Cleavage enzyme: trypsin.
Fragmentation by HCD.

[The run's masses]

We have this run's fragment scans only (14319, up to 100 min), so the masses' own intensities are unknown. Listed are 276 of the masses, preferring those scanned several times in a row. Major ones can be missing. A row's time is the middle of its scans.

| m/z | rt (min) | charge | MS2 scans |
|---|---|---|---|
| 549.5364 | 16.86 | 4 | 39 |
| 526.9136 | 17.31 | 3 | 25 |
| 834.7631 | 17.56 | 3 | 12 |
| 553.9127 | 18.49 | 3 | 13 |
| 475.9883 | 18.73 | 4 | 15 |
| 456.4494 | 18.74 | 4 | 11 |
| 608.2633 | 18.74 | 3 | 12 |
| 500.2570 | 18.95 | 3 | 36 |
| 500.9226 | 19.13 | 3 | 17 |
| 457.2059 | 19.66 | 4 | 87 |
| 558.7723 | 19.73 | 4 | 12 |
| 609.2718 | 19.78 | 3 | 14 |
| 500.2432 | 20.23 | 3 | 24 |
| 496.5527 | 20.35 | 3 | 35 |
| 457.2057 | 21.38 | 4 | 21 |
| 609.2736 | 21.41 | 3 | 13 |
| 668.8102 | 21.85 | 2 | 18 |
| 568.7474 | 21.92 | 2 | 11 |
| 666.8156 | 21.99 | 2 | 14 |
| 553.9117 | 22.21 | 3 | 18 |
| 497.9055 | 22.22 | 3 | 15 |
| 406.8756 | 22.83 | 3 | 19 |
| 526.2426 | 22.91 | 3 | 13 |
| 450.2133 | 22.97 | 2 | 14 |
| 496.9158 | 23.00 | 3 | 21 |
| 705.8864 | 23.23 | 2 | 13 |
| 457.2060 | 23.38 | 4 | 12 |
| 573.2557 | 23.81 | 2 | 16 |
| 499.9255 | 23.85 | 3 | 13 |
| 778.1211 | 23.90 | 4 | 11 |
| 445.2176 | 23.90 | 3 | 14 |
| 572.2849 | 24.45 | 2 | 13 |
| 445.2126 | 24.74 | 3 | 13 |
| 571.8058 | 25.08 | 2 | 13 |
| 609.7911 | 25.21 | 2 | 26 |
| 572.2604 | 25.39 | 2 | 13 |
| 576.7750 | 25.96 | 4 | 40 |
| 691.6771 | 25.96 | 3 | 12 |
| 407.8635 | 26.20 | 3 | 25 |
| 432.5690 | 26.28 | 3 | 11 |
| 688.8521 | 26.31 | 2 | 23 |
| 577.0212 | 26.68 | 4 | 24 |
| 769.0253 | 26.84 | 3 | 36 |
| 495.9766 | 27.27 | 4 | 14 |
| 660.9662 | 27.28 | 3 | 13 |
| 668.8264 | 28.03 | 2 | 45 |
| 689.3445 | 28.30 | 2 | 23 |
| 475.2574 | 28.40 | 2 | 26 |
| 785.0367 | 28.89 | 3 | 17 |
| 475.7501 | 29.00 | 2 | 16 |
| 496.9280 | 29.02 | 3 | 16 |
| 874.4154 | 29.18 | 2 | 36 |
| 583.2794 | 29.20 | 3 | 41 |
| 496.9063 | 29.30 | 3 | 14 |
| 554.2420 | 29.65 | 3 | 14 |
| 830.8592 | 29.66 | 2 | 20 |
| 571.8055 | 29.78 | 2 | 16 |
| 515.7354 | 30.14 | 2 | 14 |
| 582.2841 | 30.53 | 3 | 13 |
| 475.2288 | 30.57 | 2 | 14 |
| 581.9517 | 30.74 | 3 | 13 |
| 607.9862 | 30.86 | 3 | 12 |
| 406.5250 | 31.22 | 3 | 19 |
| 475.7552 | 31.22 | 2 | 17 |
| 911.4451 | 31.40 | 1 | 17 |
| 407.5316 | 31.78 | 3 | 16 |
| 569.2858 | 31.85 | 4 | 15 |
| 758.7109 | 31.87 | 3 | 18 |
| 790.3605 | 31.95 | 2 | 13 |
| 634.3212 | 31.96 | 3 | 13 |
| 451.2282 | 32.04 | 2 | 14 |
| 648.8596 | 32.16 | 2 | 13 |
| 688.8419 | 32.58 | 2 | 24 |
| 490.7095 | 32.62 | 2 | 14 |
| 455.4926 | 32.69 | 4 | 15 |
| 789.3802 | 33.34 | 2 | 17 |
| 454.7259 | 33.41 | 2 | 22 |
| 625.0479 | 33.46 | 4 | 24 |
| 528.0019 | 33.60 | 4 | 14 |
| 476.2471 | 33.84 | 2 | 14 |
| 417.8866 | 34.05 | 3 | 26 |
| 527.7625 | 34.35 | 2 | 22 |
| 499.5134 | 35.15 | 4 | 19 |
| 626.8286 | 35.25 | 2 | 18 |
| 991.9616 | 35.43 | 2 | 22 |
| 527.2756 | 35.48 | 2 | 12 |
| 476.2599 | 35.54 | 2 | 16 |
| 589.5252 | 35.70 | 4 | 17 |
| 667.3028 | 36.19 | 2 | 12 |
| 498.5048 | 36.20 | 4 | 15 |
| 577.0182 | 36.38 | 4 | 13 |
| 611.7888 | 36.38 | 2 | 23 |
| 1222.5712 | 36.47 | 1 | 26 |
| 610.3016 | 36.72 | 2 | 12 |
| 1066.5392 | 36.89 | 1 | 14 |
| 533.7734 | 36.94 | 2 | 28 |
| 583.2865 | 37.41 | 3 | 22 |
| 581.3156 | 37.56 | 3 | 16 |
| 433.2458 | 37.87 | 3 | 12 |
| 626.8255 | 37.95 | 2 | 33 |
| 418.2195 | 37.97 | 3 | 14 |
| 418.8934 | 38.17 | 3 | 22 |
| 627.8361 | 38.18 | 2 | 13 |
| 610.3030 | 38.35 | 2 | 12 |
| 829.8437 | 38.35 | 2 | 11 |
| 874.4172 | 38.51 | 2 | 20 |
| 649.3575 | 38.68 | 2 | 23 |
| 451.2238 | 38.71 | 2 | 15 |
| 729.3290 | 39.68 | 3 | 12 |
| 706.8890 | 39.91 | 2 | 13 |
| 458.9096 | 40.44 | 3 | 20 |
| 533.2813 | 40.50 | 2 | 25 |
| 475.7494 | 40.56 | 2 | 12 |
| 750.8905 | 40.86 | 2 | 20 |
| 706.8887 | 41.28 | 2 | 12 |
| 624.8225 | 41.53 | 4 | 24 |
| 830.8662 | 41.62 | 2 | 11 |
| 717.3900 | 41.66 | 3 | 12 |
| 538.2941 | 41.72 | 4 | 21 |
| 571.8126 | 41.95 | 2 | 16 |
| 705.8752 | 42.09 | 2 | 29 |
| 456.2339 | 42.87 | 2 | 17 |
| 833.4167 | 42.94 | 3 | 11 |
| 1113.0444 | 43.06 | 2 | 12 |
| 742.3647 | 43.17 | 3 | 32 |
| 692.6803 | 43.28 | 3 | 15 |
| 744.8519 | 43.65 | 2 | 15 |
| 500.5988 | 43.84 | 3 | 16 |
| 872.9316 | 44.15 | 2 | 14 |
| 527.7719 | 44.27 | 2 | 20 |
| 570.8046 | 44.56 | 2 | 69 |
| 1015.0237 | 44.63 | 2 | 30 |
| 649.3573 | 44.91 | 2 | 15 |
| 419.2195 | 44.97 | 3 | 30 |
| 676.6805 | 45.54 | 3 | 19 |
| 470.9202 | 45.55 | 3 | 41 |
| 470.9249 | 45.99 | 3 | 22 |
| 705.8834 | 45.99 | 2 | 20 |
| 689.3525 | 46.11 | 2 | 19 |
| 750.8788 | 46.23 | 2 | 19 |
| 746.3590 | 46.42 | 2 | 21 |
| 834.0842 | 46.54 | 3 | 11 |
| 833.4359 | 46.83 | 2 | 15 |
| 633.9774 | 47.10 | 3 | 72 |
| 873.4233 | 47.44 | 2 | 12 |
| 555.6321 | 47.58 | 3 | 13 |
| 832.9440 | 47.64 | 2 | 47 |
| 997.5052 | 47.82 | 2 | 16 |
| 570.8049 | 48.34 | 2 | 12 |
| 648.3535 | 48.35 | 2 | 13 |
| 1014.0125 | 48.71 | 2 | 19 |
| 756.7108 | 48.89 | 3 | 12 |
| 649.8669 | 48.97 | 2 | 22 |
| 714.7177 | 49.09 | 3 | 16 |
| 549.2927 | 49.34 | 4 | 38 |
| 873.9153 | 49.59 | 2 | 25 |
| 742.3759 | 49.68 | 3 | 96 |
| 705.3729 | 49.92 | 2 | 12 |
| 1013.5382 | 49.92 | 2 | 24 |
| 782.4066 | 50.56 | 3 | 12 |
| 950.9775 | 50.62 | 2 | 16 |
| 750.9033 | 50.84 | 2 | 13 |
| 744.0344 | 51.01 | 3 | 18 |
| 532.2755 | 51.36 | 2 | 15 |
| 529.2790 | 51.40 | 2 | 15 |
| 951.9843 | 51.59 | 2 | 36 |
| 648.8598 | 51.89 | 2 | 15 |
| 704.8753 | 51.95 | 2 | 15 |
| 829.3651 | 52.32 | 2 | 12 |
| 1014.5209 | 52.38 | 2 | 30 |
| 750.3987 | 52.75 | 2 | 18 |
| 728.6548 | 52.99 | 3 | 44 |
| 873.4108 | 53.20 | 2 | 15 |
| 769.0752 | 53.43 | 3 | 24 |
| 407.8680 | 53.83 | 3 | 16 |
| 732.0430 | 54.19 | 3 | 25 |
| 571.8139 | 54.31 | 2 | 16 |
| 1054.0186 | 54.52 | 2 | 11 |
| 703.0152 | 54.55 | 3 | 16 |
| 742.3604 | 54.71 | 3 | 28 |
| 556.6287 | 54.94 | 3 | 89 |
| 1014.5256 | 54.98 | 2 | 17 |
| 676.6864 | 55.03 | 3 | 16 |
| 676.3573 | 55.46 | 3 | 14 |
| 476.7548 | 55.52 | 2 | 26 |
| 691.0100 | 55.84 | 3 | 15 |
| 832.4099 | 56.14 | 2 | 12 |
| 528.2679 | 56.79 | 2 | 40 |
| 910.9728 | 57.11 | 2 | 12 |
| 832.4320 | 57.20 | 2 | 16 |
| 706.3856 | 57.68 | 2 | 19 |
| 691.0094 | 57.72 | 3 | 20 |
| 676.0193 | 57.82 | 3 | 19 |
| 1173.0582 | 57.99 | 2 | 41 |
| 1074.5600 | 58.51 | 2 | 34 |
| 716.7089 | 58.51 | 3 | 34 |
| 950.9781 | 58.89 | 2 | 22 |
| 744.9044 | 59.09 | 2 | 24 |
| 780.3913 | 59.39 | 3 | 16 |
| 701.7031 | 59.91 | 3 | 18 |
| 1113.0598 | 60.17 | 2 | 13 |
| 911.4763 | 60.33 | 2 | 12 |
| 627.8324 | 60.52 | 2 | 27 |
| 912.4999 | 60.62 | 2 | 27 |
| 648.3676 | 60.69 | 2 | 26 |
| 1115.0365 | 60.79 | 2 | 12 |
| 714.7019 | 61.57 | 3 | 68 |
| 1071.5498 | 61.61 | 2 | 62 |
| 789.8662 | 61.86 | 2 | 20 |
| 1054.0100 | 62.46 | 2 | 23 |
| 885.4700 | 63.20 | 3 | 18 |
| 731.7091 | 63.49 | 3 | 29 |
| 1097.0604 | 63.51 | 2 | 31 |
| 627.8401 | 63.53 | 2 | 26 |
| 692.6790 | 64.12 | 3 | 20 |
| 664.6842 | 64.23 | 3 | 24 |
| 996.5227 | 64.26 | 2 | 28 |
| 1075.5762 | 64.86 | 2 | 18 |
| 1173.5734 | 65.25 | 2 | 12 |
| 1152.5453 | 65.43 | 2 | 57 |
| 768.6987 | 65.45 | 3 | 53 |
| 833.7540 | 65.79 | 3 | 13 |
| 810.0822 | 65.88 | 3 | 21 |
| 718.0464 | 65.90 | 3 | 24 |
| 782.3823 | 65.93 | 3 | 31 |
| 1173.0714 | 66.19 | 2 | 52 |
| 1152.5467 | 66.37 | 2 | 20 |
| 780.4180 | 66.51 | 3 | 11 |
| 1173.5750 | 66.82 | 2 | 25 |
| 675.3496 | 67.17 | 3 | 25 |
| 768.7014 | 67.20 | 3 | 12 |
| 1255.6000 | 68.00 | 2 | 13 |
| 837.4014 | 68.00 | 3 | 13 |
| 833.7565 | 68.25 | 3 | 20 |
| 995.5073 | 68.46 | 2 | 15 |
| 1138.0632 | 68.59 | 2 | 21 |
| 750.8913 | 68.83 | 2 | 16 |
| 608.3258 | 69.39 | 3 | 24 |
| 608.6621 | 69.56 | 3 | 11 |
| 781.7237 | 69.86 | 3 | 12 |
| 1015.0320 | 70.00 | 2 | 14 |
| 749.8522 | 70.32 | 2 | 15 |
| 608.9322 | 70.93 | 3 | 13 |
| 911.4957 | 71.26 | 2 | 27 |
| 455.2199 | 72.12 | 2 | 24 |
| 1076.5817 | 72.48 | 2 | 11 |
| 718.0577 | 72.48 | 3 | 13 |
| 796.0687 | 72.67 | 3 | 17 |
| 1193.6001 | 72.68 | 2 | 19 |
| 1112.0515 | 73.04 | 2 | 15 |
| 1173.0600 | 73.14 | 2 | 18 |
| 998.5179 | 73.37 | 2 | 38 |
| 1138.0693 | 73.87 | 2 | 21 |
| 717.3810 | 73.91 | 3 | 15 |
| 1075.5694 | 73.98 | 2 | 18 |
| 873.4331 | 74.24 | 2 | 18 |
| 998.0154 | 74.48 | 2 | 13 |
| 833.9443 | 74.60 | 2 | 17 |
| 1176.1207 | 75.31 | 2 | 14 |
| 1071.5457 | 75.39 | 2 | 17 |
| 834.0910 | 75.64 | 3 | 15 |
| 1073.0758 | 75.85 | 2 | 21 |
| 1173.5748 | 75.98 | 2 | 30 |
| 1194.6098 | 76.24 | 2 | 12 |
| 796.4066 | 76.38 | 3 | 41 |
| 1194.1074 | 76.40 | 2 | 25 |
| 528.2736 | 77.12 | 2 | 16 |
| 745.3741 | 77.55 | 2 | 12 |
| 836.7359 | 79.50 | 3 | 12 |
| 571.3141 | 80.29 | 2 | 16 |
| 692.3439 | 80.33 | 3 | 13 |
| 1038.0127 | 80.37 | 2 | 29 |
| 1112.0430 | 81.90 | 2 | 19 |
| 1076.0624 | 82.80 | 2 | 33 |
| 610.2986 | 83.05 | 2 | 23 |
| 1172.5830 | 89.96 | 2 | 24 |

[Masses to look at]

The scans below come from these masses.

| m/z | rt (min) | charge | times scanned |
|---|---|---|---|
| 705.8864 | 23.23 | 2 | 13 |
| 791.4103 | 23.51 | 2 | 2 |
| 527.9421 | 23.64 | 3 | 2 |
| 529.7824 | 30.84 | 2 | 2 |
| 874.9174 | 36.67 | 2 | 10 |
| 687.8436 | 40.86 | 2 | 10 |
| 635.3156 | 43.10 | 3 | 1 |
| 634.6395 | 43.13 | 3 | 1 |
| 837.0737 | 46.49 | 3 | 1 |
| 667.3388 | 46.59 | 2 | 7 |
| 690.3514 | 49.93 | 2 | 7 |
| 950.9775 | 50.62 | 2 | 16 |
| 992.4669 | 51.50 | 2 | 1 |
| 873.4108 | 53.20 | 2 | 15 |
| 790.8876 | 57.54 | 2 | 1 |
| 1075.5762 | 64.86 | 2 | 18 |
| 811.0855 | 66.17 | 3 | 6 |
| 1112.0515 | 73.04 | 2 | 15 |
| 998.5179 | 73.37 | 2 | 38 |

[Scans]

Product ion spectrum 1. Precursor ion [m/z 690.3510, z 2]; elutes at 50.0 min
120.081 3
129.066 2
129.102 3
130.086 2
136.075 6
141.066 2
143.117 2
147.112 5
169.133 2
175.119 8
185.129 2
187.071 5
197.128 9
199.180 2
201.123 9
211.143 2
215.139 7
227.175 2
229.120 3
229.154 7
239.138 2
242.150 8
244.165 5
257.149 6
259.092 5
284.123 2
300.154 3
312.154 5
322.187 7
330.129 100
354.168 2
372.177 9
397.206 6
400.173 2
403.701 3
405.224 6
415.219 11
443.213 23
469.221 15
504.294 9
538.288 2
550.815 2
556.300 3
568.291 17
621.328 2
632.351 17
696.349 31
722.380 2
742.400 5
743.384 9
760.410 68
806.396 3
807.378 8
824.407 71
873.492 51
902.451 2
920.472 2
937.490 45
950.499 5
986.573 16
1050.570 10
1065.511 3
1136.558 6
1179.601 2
Best match: unassigned

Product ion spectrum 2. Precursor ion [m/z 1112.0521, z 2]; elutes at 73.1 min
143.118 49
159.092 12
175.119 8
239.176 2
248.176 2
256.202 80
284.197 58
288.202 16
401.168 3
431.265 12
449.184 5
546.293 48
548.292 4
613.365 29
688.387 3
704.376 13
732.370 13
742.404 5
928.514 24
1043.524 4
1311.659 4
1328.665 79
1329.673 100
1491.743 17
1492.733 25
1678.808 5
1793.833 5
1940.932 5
Best match: (+57.02)-ILFDWYPTSDSVEPVELR (moderate)
Fragment annotation: {"175.119": "y1", "288.202": "y2", "613.365": "y5", "742.404": "y6", "928.514": "y8", "1043.524": "y9", "1328.665": "y12", "1491.743": "y13", "284.197": "b2", "431.265": "b3", "546.293": "b4", "732.370": "b5", "1311.659": "y12-NH3", "143.118": "a1", "256.202": "a2", "704.376": "a5", "401.168": "internal PTSD", "449.184": "internal FDW", "159.092": "imm W", "1329.673": "y12 13C"}

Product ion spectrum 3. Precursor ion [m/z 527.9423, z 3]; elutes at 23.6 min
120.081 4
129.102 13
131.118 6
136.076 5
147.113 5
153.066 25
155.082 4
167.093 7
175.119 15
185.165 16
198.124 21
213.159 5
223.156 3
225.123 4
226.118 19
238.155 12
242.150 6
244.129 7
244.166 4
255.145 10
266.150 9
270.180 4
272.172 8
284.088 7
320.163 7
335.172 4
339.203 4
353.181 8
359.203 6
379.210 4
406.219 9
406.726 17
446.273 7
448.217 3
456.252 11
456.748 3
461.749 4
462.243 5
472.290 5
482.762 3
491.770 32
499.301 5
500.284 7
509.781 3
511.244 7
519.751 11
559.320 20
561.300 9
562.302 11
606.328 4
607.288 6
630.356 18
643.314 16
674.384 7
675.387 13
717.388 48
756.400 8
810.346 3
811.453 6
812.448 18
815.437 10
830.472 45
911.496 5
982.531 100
Best match: VIGVGGGGGNAVNHM(+15.99)VK (high)
Fragment annotation: {"147.113": "y1", "607.288": "y13²⁺", "213.159": "b2", "270.180": "b3", "129.102": "y1-H2O", "185.165": "a2"}

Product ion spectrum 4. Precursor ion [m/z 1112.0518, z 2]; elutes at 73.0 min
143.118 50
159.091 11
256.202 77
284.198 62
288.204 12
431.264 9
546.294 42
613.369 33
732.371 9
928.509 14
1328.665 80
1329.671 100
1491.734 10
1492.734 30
Best match: (+57.02)-ILFDWYPTSDSVEPVELR (low)
Fragment annotation: {"288.204": "y2", "613.369": "y5", "928.509": "y8", "1328.665": "y12", "1491.734": "y13", "284.198": "b2", "431.264": "b3", "546.294": "b4", "732.371": "b5", "143.118": "a1", "256.202": "a2", "159.091": "imm W", "1329.671": "y12 13C"}

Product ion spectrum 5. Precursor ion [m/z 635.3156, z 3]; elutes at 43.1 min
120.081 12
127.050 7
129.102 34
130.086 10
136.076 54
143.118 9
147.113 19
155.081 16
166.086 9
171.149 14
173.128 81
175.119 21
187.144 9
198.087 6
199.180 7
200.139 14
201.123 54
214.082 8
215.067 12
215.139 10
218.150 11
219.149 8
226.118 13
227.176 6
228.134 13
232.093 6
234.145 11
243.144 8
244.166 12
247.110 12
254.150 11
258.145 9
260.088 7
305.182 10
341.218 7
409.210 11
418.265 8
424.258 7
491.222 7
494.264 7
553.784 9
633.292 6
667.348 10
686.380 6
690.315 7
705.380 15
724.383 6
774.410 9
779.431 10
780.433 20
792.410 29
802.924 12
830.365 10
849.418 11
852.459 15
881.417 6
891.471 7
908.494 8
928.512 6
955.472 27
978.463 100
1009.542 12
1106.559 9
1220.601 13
Best match: VM(+15.99)VSEAGASVYSASELASK isolated at M+2 (high)
Fragment annotation: {"147.113": "y1", "234.145": "y2", "305.182": "y3", "418.265": "y4", "705.380": "y7", "792.410": "y8", "955.472": "y9", "247.110": "b2", "633.292": "b6", "690.315": "b7", "129.102": "y1-H2O", "130.086": "y1-NH3", "201.123": "y4-NH3²⁺", "830.365": "b9-H2O", "258.145": "internal ASV", "136.076": "imm Y"}

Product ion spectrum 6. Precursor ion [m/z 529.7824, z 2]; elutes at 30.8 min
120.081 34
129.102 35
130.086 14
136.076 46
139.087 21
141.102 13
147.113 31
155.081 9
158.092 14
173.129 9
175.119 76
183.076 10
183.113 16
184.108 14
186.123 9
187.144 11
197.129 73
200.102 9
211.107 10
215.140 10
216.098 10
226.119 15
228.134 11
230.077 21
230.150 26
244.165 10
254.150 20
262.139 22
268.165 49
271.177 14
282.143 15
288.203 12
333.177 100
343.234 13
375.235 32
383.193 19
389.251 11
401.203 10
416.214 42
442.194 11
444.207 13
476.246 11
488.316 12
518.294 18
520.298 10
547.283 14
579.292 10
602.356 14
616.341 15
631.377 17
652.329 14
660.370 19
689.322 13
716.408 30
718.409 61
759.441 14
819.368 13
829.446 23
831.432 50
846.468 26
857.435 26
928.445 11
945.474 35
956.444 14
Best match: LNDNNISLR (very high)
Fragment annotation: {"175.119": "y1", "288.203": "y2", "375.235": "y3", "488.316": "y4", "602.356": "y5", "716.408": "y6", "831.432": "y7", "945.474": "y8", "228.134": "b2", "158.092": "y1-NH3", "271.177": "y2-NH3", "928.445": "y8-NH3", "211.107": "b2-NH3"}

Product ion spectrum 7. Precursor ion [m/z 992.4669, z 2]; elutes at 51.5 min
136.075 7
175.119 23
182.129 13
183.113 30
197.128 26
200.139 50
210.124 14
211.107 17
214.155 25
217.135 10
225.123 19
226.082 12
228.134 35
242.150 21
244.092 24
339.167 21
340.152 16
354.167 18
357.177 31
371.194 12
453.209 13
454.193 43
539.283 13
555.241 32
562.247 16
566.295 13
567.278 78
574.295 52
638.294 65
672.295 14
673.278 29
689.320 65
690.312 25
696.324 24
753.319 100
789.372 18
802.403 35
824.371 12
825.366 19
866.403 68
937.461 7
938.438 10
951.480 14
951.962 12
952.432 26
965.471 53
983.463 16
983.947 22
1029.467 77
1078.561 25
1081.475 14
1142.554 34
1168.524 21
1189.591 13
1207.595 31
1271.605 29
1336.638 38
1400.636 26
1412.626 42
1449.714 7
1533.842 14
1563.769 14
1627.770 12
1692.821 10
Best match: QVENLEELYIN(+0.98)GSM(+15.99)TAR (very high)
Fragment annotation: {"175.119": "y1", "638.294": "y6", "753.319": "y7", "866.403": "y8", "1029.467": "y9", "1142.554": "y10", "1271.605": "y11", "1400.636": "y12", "1627.770": "y14", "228.134": "b2", "357.177": "b3", "574.295": "y6-CH4SO", "689.320": "y7-CH4SO", "802.403": "y8-CH4SO", "965.471": "y9-CH4SO", "1078.561": "y10-CH4SO", "1207.595": "y11-CH4SO", "1336.638": "y12-CH4SO", "1449.714": "y13-CH4SO", "1563.769": "y14-CH4SO", "210.124": "b2-H2O", "211.107": "b2-NH3", "339.167": "b3-H2O", "340.152": "b3-NH3", "453.209": "b4-H2O", "454.193": "b4-NH3", "566.295": "b5-H2O", "567.278": "b5-NH3", "696.324": "b6-NH3", "824.371": "b7-H2O", "825.366": "b7-NH3", "937.461": "b8-H2O", "938.438": "b8-NH3", "200.139": "a2", "983.463": "p-H2O²⁺", "226.082": "internal EN-H2O", "244.092": "internal EN", "136.075": "imm Y"}

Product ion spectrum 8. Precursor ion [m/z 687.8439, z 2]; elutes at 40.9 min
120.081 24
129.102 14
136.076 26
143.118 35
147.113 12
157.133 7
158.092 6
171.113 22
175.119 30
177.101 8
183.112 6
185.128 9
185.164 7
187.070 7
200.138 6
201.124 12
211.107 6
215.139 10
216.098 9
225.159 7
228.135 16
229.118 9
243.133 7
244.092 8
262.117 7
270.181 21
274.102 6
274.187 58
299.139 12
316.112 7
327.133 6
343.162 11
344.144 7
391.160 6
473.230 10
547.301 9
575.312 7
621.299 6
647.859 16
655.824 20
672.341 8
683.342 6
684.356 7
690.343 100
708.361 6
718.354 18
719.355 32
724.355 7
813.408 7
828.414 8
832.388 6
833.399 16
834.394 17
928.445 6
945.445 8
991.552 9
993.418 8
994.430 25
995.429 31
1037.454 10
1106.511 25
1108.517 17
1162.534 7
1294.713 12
Best match: GLVIC(+57.02)NPPYGER (very high)
Fragment annotation: {"175.119": "y1", "621.299": "y5", "718.354": "y6", "832.388": "y7", "171.113": "b2", "270.181": "b3", "158.092": "y1-NH3", "143.118": "a2", "136.076": "imm Y"}

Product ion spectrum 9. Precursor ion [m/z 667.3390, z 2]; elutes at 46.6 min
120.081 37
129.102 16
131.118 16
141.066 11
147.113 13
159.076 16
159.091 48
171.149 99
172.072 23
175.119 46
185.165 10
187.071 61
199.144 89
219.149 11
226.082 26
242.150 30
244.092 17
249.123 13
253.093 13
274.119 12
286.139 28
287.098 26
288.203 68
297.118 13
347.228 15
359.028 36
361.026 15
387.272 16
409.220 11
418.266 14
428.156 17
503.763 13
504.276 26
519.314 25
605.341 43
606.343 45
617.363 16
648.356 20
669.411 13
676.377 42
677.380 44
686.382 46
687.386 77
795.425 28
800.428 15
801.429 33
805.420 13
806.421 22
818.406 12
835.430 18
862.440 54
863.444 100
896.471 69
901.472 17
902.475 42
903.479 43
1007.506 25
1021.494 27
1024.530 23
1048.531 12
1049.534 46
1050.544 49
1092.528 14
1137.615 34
Best match: GEVFTNPSDVLR (very high)
Fragment annotation: {"175.119": "y1", "288.203": "y2", "387.272": "y3", "686.382": "y6", "800.428": "y7", "901.472": "y8", "187.071": "b2", "286.139": "b3", "159.076": "a2", "120.081": "imm F"}

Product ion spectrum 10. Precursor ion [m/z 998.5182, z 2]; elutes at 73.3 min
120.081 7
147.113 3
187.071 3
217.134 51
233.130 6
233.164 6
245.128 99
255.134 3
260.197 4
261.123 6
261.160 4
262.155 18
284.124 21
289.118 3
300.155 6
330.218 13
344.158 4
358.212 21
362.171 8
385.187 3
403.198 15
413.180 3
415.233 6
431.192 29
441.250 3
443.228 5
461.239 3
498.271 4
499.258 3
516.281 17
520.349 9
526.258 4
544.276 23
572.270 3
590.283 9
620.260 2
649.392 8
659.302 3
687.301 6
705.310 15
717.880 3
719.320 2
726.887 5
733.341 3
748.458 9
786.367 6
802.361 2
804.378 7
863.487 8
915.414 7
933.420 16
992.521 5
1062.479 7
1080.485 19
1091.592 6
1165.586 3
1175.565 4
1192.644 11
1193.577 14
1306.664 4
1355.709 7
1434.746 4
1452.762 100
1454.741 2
Best match: GEPFIPYTVEDVEFIIK (very high)
Fragment annotation: {"147.113": "y1", "260.197": "y2", "520.349": "y4", "649.392": "y5", "748.458": "y6", "863.487": "y7", "992.521": "y8", "1091.592": "y9", "1192.644": "y10", "1355.709": "y11", "1452.762": "y12", "726.887": "y12²⁺", "187.071": "b2", "284.124": "b3", "431.192": "b4", "544.276": "b5", "1434.746": "y12-H2O", "717.880": "y12-H2O²⁺", "413.180": "b4-H2O", "403.198": "a4", "516.281": "a5", "217.134": "internal PF-CO", "233.130": "internal PY-CO", "233.164": "internal FI-CO", "245.128": "internal PF", "261.123": "internal PY", "261.160": "internal FI", "344.158": "internal PYT-H2O", "358.212": "internal PFI", "362.171": "internal PYT", "461.239": "internal PYTV", "590.283": "internal PYTVE", "705.310": "internal PYTVED", "120.081": "imm F"}

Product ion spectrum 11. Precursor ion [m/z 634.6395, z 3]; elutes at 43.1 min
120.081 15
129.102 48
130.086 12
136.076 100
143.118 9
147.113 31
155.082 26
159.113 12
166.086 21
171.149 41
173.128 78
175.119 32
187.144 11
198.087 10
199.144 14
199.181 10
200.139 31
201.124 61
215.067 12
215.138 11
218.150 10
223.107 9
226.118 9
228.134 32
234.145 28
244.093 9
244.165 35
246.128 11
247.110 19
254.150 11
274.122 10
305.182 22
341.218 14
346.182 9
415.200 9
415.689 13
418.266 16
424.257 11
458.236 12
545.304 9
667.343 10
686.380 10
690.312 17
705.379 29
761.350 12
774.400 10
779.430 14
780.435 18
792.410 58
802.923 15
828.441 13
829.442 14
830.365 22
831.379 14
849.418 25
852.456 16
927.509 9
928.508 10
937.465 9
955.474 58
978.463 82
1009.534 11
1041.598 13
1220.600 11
Best match: VM(+15.99)VSEAGASVYSASELASK (very high)
Fragment annotation: {"147.113": "y1", "234.145": "y2", "305.182": "y3", "418.266": "y4", "705.379": "y7", "792.410": "y8", "955.474": "y9", "247.110": "b2", "346.182": "b3", "690.312": "b7", "761.350": "b8", "129.102": "y1-H2O", "130.086": "y1-NH3", "201.124": "y4-NH3²⁺", "774.400": "y8-H2O", "937.465": "y9-H2O", "415.200": "b4-H2O", "830.365": "b9-H2O", "136.076": "imm Y"}

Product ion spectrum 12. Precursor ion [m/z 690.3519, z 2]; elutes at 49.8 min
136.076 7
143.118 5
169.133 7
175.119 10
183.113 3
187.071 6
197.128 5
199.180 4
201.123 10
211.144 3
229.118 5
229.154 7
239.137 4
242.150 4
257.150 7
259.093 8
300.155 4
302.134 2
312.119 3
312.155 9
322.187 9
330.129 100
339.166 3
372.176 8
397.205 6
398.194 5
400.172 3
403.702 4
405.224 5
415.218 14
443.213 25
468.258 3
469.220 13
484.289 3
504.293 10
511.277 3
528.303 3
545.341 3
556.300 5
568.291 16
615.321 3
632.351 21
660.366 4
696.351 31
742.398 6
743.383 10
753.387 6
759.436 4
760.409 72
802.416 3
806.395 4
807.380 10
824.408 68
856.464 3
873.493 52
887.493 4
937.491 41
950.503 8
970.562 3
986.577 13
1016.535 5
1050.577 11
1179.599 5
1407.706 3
Best match: ADE(+14.02)LIQQVM(+15.99)FR (moderate) or AD(+14.02)ELIQQVM(+15.99)FR (very low)
These differ only in where the modification sits.
Fragment annotation for the first candidate: {"175.119": "y1", "322.187": "y2", "469.220": "y3", "568.291": "y4", "696.351": "y5", "824.408": "y6", "937.491": "y7", "1050.577": "y8", "187.071": "b2", "330.129": "b3", "443.213": "b4", "556.300": "b5", "405.224": "y3-CH4SO", "504.293": "y4-CH4SO", "632.351": "y5-CH4SO", "760.409": "y6-CH4SO", "807.380": "y6-NH3", "873.493": "y7-CH4SO", "986.577": "y8-CH4SO", "312.119": "b3-H2O", "302.134": "a3", "415.218": "a4", "528.303": "a5", "229.154": "internal E(+14.02)L-CO", "239.137": "internal E(+14.02)L-H2O", "242.150": "internal IQ", "257.150": "internal E(+14.02)L", "259.093": "internal DE(+14.02)", "372.176": "internal DE(+14.02)L"}

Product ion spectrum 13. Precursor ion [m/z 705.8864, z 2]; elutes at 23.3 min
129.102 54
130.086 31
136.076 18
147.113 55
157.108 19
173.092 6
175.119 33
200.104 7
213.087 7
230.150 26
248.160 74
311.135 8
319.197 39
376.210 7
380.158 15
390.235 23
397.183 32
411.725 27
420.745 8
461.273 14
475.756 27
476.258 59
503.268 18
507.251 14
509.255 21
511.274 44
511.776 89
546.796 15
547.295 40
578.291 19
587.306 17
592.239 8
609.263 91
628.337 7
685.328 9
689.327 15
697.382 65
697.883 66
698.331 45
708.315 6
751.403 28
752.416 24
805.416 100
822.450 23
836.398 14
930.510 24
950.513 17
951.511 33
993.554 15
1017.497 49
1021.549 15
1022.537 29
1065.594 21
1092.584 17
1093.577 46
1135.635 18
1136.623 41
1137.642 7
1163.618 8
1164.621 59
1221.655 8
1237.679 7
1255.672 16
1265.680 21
Best match: not identified

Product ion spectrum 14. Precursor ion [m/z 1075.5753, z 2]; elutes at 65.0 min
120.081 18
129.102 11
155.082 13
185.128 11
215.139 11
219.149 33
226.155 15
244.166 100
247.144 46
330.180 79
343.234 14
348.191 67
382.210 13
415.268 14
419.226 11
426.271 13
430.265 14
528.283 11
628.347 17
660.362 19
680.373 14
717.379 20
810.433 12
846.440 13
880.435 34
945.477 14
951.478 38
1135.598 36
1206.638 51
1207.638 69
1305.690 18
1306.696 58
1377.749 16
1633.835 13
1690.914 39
Best match: VFTIGGAQAVAALAYGTESVPK (very high)
Fragment annotation: {"244.166": "y2", "343.234": "y3", "430.265": "y4", "660.362": "y6", "717.379": "y7", "880.435": "y8", "951.478": "y9", "1135.598": "y11", "1206.638": "y12", "1305.690": "y13", "247.144": "b2", "348.191": "b3", "129.102": "y1-H2O", "226.155": "y2-H2O", "330.180": "b3-H2O", "628.347": "b7-H2O", "219.149": "a2", "185.128": "internal AL", "215.139": "internal TI", "419.226": "internal FTIG", "120.081": "imm F", "1207.638": "y12 13C"}

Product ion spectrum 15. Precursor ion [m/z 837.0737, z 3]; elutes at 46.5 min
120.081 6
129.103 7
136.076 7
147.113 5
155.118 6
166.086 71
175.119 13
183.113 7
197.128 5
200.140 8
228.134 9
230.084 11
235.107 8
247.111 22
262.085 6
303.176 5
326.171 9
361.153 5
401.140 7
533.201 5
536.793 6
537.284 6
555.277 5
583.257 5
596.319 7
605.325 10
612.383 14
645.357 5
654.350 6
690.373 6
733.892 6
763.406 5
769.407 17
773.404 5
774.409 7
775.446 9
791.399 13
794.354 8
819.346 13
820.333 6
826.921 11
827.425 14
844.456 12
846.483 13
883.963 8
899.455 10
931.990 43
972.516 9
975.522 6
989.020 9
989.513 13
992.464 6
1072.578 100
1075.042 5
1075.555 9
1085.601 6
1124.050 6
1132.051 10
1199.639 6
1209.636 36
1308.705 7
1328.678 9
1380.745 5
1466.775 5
Best match: VM(+15.99)NGDNPLDASAVHPEAYPLVQR (very high)
Fragment annotation: {"175.119": "y1", "303.176": "y2", "612.383": "y5", "775.446": "y6", "846.483": "y7", "975.522": "y8", "1072.578": "y9", "536.793": "y9²⁺", "1209.636": "y10", "605.325": "y10²⁺", "1308.705": "y11", "690.373": "y12²⁺", "1466.775": "y13", "733.892": "y13²⁺", "769.407": "y14²⁺", "826.921": "y15²⁺", "931.990": "y17²⁺", "989.020": "y18²⁺", "1075.042": "y20²⁺", "1132.051": "y21²⁺", "247.111": "b2", "361.153": "b3", "533.201": "b5", "596.319": "y10-H2O²⁺", "183.113": "b2-CH4SO", "200.140": "internal VQ-CO", "228.134": "internal VQ", "235.107": "internal AY", "262.085": "internal M(+15.99)N", "326.171": "internal PLD", "401.140": "internal NGDN", "555.277": "internal PLDASA", "136.076": "imm Y", "827.425": "y15²⁺ 13C", "989.513": "y18²⁺ 13C"}

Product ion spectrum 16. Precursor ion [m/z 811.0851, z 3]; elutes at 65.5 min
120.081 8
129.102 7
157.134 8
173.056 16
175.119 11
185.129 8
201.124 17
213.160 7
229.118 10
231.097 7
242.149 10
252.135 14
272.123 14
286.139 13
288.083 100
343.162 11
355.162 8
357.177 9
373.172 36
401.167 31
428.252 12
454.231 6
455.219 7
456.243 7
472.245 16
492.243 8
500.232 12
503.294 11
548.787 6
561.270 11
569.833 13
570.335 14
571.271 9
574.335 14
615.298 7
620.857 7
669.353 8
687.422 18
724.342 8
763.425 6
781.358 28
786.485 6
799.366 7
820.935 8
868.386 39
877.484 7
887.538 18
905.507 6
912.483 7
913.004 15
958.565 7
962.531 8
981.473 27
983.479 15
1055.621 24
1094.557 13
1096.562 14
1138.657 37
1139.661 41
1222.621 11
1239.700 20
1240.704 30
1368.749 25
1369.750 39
Best match: ALGKDPSAAGDILQILSGYGASGNR (very high)
Fragment annotation: {"175.119": "y1", "561.270": "y6", "724.342": "y7", "781.358": "y8", "868.386": "y9", "981.473": "y10", "1094.557": "y11", "1222.621": "y12", "185.129": "b2", "242.149": "b3", "669.353": "b7", "983.479": "b11", "492.243": "b11²⁺", "1096.562": "b12", "548.787": "b12²⁺", "157.134": "a2", "286.139": "internal GDI", "357.177": "internal AGDI"}

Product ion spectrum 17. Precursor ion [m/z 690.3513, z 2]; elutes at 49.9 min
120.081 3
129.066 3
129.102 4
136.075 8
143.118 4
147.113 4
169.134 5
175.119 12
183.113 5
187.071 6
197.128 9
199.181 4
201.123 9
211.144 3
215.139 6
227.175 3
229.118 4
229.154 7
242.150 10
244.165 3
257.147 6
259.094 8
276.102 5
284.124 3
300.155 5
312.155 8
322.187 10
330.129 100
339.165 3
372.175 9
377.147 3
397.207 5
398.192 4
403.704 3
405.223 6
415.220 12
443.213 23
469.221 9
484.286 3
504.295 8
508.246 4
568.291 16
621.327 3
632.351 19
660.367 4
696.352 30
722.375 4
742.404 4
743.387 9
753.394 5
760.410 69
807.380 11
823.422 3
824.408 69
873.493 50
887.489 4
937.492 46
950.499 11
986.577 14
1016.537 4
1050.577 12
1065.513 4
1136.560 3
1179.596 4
Best match: no reliable match

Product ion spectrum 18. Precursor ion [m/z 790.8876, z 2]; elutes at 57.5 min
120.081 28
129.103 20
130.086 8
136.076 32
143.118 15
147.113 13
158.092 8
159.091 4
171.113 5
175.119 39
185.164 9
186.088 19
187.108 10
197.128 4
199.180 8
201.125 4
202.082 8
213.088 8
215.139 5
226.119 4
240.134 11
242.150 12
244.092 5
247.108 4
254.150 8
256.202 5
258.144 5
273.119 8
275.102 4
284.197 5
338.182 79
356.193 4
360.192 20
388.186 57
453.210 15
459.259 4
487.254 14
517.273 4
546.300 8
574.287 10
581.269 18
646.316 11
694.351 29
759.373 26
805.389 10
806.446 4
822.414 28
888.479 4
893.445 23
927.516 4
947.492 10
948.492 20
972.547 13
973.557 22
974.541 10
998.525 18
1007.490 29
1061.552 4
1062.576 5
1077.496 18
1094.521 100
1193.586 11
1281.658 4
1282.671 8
Best match: (-17.03)-QYLVSNAQLQDYR (very high)
Fragment annotation: {"175.119": "y1", "338.182": "y2", "453.210": "y3", "581.269": "y4", "694.351": "y5", "822.414": "y6", "893.445": "y7", "1007.490": "y8", "1094.521": "y9", "1193.586": "y10", "275.102": "b2", "388.186": "b3", "487.254": "b4", "574.287": "b5", "759.373": "b7", "158.092": "y1-NH3", "805.389": "y6-NH3", "1077.496": "y9-NH3", "247.108": "a2", "360.192": "a3", "459.259": "a4", "186.088": "internal NA", "187.108": "internal VS", "202.082": "internal SN", "242.150": "internal QL", "244.092": "internal QD", "273.119": "internal SNA", "136.076": "imm Y"}

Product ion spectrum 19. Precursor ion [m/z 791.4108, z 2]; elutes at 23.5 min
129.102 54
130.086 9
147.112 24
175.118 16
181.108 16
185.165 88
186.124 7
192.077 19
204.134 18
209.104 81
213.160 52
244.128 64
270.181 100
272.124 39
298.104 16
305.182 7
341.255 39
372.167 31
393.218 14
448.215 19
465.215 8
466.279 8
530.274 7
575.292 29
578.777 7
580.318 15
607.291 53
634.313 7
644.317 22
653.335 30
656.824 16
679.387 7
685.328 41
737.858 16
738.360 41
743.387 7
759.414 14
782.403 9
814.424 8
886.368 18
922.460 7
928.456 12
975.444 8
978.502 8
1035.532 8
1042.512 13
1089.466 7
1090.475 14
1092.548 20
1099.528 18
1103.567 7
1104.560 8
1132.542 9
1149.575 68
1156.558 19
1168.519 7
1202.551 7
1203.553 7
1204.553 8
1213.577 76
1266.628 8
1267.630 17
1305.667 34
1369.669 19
Same neutral mass as scan 3, in a different charge state and at about the same time. Recurring here: scan 3's b2, b3, y1 and y13²⁺.
Best match: VIGVGGGGGNAVNHM(+15.99)VK (very high)
Fragment annotation: {"147.112": "y1", "393.218": "y3", "530.274": "y4", "644.317": "y5", "743.387": "y6", "814.424": "y7", "928.456": "y8", "1042.512": "y10", "1099.528": "y11", "1156.558": "y12", "578.777": "y12²⁺", "1213.577": "y13", "607.291": "y13²⁺", "656.824": "y14²⁺", "1369.669": "y15", "685.328": "y15²⁺", "213.160": "b2", "270.181": "b3", "129.102": "y1-H2O", "130.086": "y1-NH3", "466.279": "y4-CH4SO", "580.318": "y5-CH4SO", "679.387": "y6-CH4SO", "1092.548": "y12-CH4SO", "1149.575": "y13-CH4SO", "575.292": "y13-CH4SO²⁺", "1305.667": "y15-CH4SO", "653.335": "y15-CH4SO²⁺", "1035.532": "b13-NH3", "185.165": "a2", "759.414": "p-CH4SO²⁺", "782.403": "p-H2O²⁺"}

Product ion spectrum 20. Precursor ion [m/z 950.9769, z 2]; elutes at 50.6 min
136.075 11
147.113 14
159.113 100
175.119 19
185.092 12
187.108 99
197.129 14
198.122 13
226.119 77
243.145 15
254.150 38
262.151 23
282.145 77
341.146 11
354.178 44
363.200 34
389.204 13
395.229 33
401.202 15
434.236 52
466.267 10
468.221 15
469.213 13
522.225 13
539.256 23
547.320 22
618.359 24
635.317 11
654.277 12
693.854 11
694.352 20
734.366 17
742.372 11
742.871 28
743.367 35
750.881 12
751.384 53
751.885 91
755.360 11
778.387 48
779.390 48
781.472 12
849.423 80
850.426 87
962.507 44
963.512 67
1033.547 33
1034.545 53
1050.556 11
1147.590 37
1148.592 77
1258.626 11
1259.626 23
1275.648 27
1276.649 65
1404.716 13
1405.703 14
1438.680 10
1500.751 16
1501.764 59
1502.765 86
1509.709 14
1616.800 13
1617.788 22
Best match: SVVDPQQNALAC(+57.02)ALATSR (very high)
Fragment annotation: {"175.119": "y1", "262.151": "y2", "363.200": "y3", "434.236": "y4", "547.320": "y5", "618.359": "y6", "778.387": "y7", "849.423": "y8", "962.507": "y9", "1033.547": "y10", "1147.590": "y11", "1275.648": "y12", "1500.751": "y14", "750.881": "y14²⁺", "187.108": "b2", "401.202": "b4", "1258.626": "y12-NH3", "742.372": "y14-NH3²⁺", "159.113": "a2", "341.146": "internal DPQ", "354.178": "internal PQQ", "468.221": "internal PQQN", "539.256": "internal PQQNA", "779.390": "y7 13C", "850.426": "y8 13C"}

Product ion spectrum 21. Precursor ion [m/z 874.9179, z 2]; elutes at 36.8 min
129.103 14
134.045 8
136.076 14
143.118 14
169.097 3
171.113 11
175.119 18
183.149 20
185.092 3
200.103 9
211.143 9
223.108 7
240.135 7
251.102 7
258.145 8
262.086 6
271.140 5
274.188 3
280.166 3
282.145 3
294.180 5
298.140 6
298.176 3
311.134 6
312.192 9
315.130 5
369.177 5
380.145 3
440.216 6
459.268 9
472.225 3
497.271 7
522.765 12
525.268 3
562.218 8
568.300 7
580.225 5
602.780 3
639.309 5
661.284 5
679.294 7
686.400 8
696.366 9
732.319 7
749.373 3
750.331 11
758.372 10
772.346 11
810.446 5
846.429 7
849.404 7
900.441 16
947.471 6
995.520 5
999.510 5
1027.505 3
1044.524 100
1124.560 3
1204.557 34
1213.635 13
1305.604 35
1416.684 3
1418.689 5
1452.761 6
Best match: AVSYEEAVKPAEAAQAD (very high)
Fragment annotation: {"134.045": "y1", "772.346": "y8", "900.441": "y9", "999.510": "y10", "171.113": "b2", "258.145": "b3", "679.294": "b6", "750.331": "b7", "849.404": "b8", "315.130": "y3-H2O", "240.135": "b3-H2O", "661.284": "b6-H2O", "732.319": "b7-H2O", "143.118": "a2", "271.140": "internal AAQ", "298.140": "internal PAE", "369.177": "internal PAEA", "380.145": "internal SYE", "440.216": "internal PAEAA", "136.076": "imm Y"}
Another precursor seems to contribute: GSSPITC(+57.02)PTC(+57.02)GGIGQVR (2+, m/z 873.91): y1 175.119, y2 274.188, y4 459.268, y8 846.429, y9 947.471, y10 1044.524, y11 1204.557, y12 1305.604, y13 1418.689

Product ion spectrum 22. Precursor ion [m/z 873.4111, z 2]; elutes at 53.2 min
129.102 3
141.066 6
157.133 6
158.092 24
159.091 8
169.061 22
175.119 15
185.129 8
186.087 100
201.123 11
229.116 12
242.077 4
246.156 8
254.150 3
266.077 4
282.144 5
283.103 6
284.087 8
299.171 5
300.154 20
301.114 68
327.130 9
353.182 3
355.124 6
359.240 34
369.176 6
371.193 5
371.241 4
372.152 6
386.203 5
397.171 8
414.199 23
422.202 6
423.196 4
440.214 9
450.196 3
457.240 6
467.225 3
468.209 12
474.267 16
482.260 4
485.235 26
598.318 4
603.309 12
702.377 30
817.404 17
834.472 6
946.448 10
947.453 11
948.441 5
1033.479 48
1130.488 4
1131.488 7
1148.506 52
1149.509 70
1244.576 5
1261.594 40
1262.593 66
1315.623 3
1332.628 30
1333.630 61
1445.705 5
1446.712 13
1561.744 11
Best match: NADLALDSEDVEDLAR (very high)
Fragment annotation: {"175.119": "y1", "246.156": "y2", "359.240": "y3", "474.267": "y4", "603.309": "y5", "702.377": "y6", "817.404": "y7", "946.448": "y8", "1033.479": "y9", "1148.506": "y10", "1261.594": "y11", "1332.628": "y12", "1445.705": "y13", "186.087": "b2", "301.114": "b3", "414.199": "b4", "485.235": "b5", "598.318": "b6", "457.240": "y4-NH3", "1130.488": "y10-H2O", "1131.488": "y10-NH3", "169.061": "b2-NH3", "283.103": "b3-H2O", "284.087": "b3-NH3", "397.171": "b4-NH3", "467.225": "b5-H2O", "468.209": "b5-NH3", "158.092": "a2", "386.203": "a4", "157.133": "internal LA-CO", "185.129": "internal LA", "201.123": "internal DL-CO", "229.116": "internal DL", "300.154": "internal ADL", "371.193": "internal ADLA", "947.453": "y8 13C", "1149.509": "y10 13C"}

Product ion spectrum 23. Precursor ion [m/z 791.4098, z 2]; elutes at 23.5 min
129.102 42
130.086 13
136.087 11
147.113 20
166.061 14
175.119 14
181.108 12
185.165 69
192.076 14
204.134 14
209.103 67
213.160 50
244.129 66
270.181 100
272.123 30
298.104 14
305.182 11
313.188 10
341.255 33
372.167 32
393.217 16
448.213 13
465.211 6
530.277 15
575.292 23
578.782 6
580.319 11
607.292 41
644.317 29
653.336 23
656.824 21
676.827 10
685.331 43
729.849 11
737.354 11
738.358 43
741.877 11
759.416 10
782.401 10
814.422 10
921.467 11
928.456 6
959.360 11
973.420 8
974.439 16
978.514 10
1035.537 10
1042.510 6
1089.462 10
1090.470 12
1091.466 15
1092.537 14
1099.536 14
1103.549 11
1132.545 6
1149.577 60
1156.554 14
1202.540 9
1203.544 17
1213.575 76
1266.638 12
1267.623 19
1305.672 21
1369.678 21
Same neutral mass as scan 3, in a different charge state and at about the same time. Recurring here: that scan's b2, b3, y1 and y13²⁺.
Best match: VIGVGGGGGNAVNHM(+15.99)VK (very high)
Fragment annotation: {"147.113": "y1", "393.217": "y3", "530.277": "y4", "644.317": "y5", "814.422": "y7", "928.456": "y8", "1042.510": "y10", "1099.536": "y11", "1156.554": "y12", "578.782": "y12²⁺", "1213.575": "y13", "607.292": "y13²⁺", "656.824": "y14²⁺", "1369.678": "y15", "685.331": "y15²⁺", "741.877": "y16²⁺", "213.160": "b2", "270.181": "b3", "129.102": "y1-H2O", "130.086": "y1-NH3", "580.319": "y5-CH4SO", "978.514": "y10-CH4SO", "1035.537": "y11-CH4SO", "1149.577": "y13-CH4SO", "575.292": "y13-CH4SO²⁺", "1305.672": "y15-CH4SO", "653.336": "y15-CH4SO²⁺", "676.827": "y15-NH3²⁺", "921.467": "b12-NH3", "185.165": "a2", "759.416": "p-CH4SO²⁺", "782.401": "p-H2O²⁺"}

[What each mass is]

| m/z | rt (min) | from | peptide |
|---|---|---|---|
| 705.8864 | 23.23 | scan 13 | unassigned |
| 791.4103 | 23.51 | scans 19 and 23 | VIGVGGGGGNAVNHM(+15.99)VK |
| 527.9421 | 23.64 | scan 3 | VIGVGGGGGNAVNHM(+15.99)VK |
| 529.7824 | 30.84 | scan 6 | LNDNNISLR |
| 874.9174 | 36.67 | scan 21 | AVSYEEAVKPAEAAQAD |
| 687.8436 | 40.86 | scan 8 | GLVIC(+57.02)NPPYGER |
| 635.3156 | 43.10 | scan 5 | VM(+15.99)VSEAGASVYSASELASK isolated at M+2 |
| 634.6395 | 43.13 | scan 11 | VM(+15.99)VSEAGASVYSASELASK |
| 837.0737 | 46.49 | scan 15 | VM(+15.99)NGDNPLDASAVHPEAYPLVQR |
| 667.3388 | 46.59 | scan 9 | GEVFTNPSDVLR |
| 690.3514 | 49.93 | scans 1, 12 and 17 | ADE(+14.02)LIQQVM(+15.99)FR (site uncertain) |
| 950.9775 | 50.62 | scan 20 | SVVDPQQNALAC(+57.02)ALATSR |
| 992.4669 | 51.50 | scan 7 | QVENLEELYIN(+0.98)GSM(+15.99)TAR |
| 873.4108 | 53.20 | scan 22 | NADLALDSEDVEDLAR |
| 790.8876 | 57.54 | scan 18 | (-17.03)-QYLVSNAQLQDYR |
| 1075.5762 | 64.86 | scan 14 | VFTIGGAQAVAALAYGTESVPK |
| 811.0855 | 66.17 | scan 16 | ALGKDPSAAGDILQILSGYGASGNR |
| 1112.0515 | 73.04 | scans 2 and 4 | (+57.02)-ILFDWYPTSDSVEPVELR (uncertain) |
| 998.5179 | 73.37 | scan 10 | GEPFIPYTVEDVEFIIK |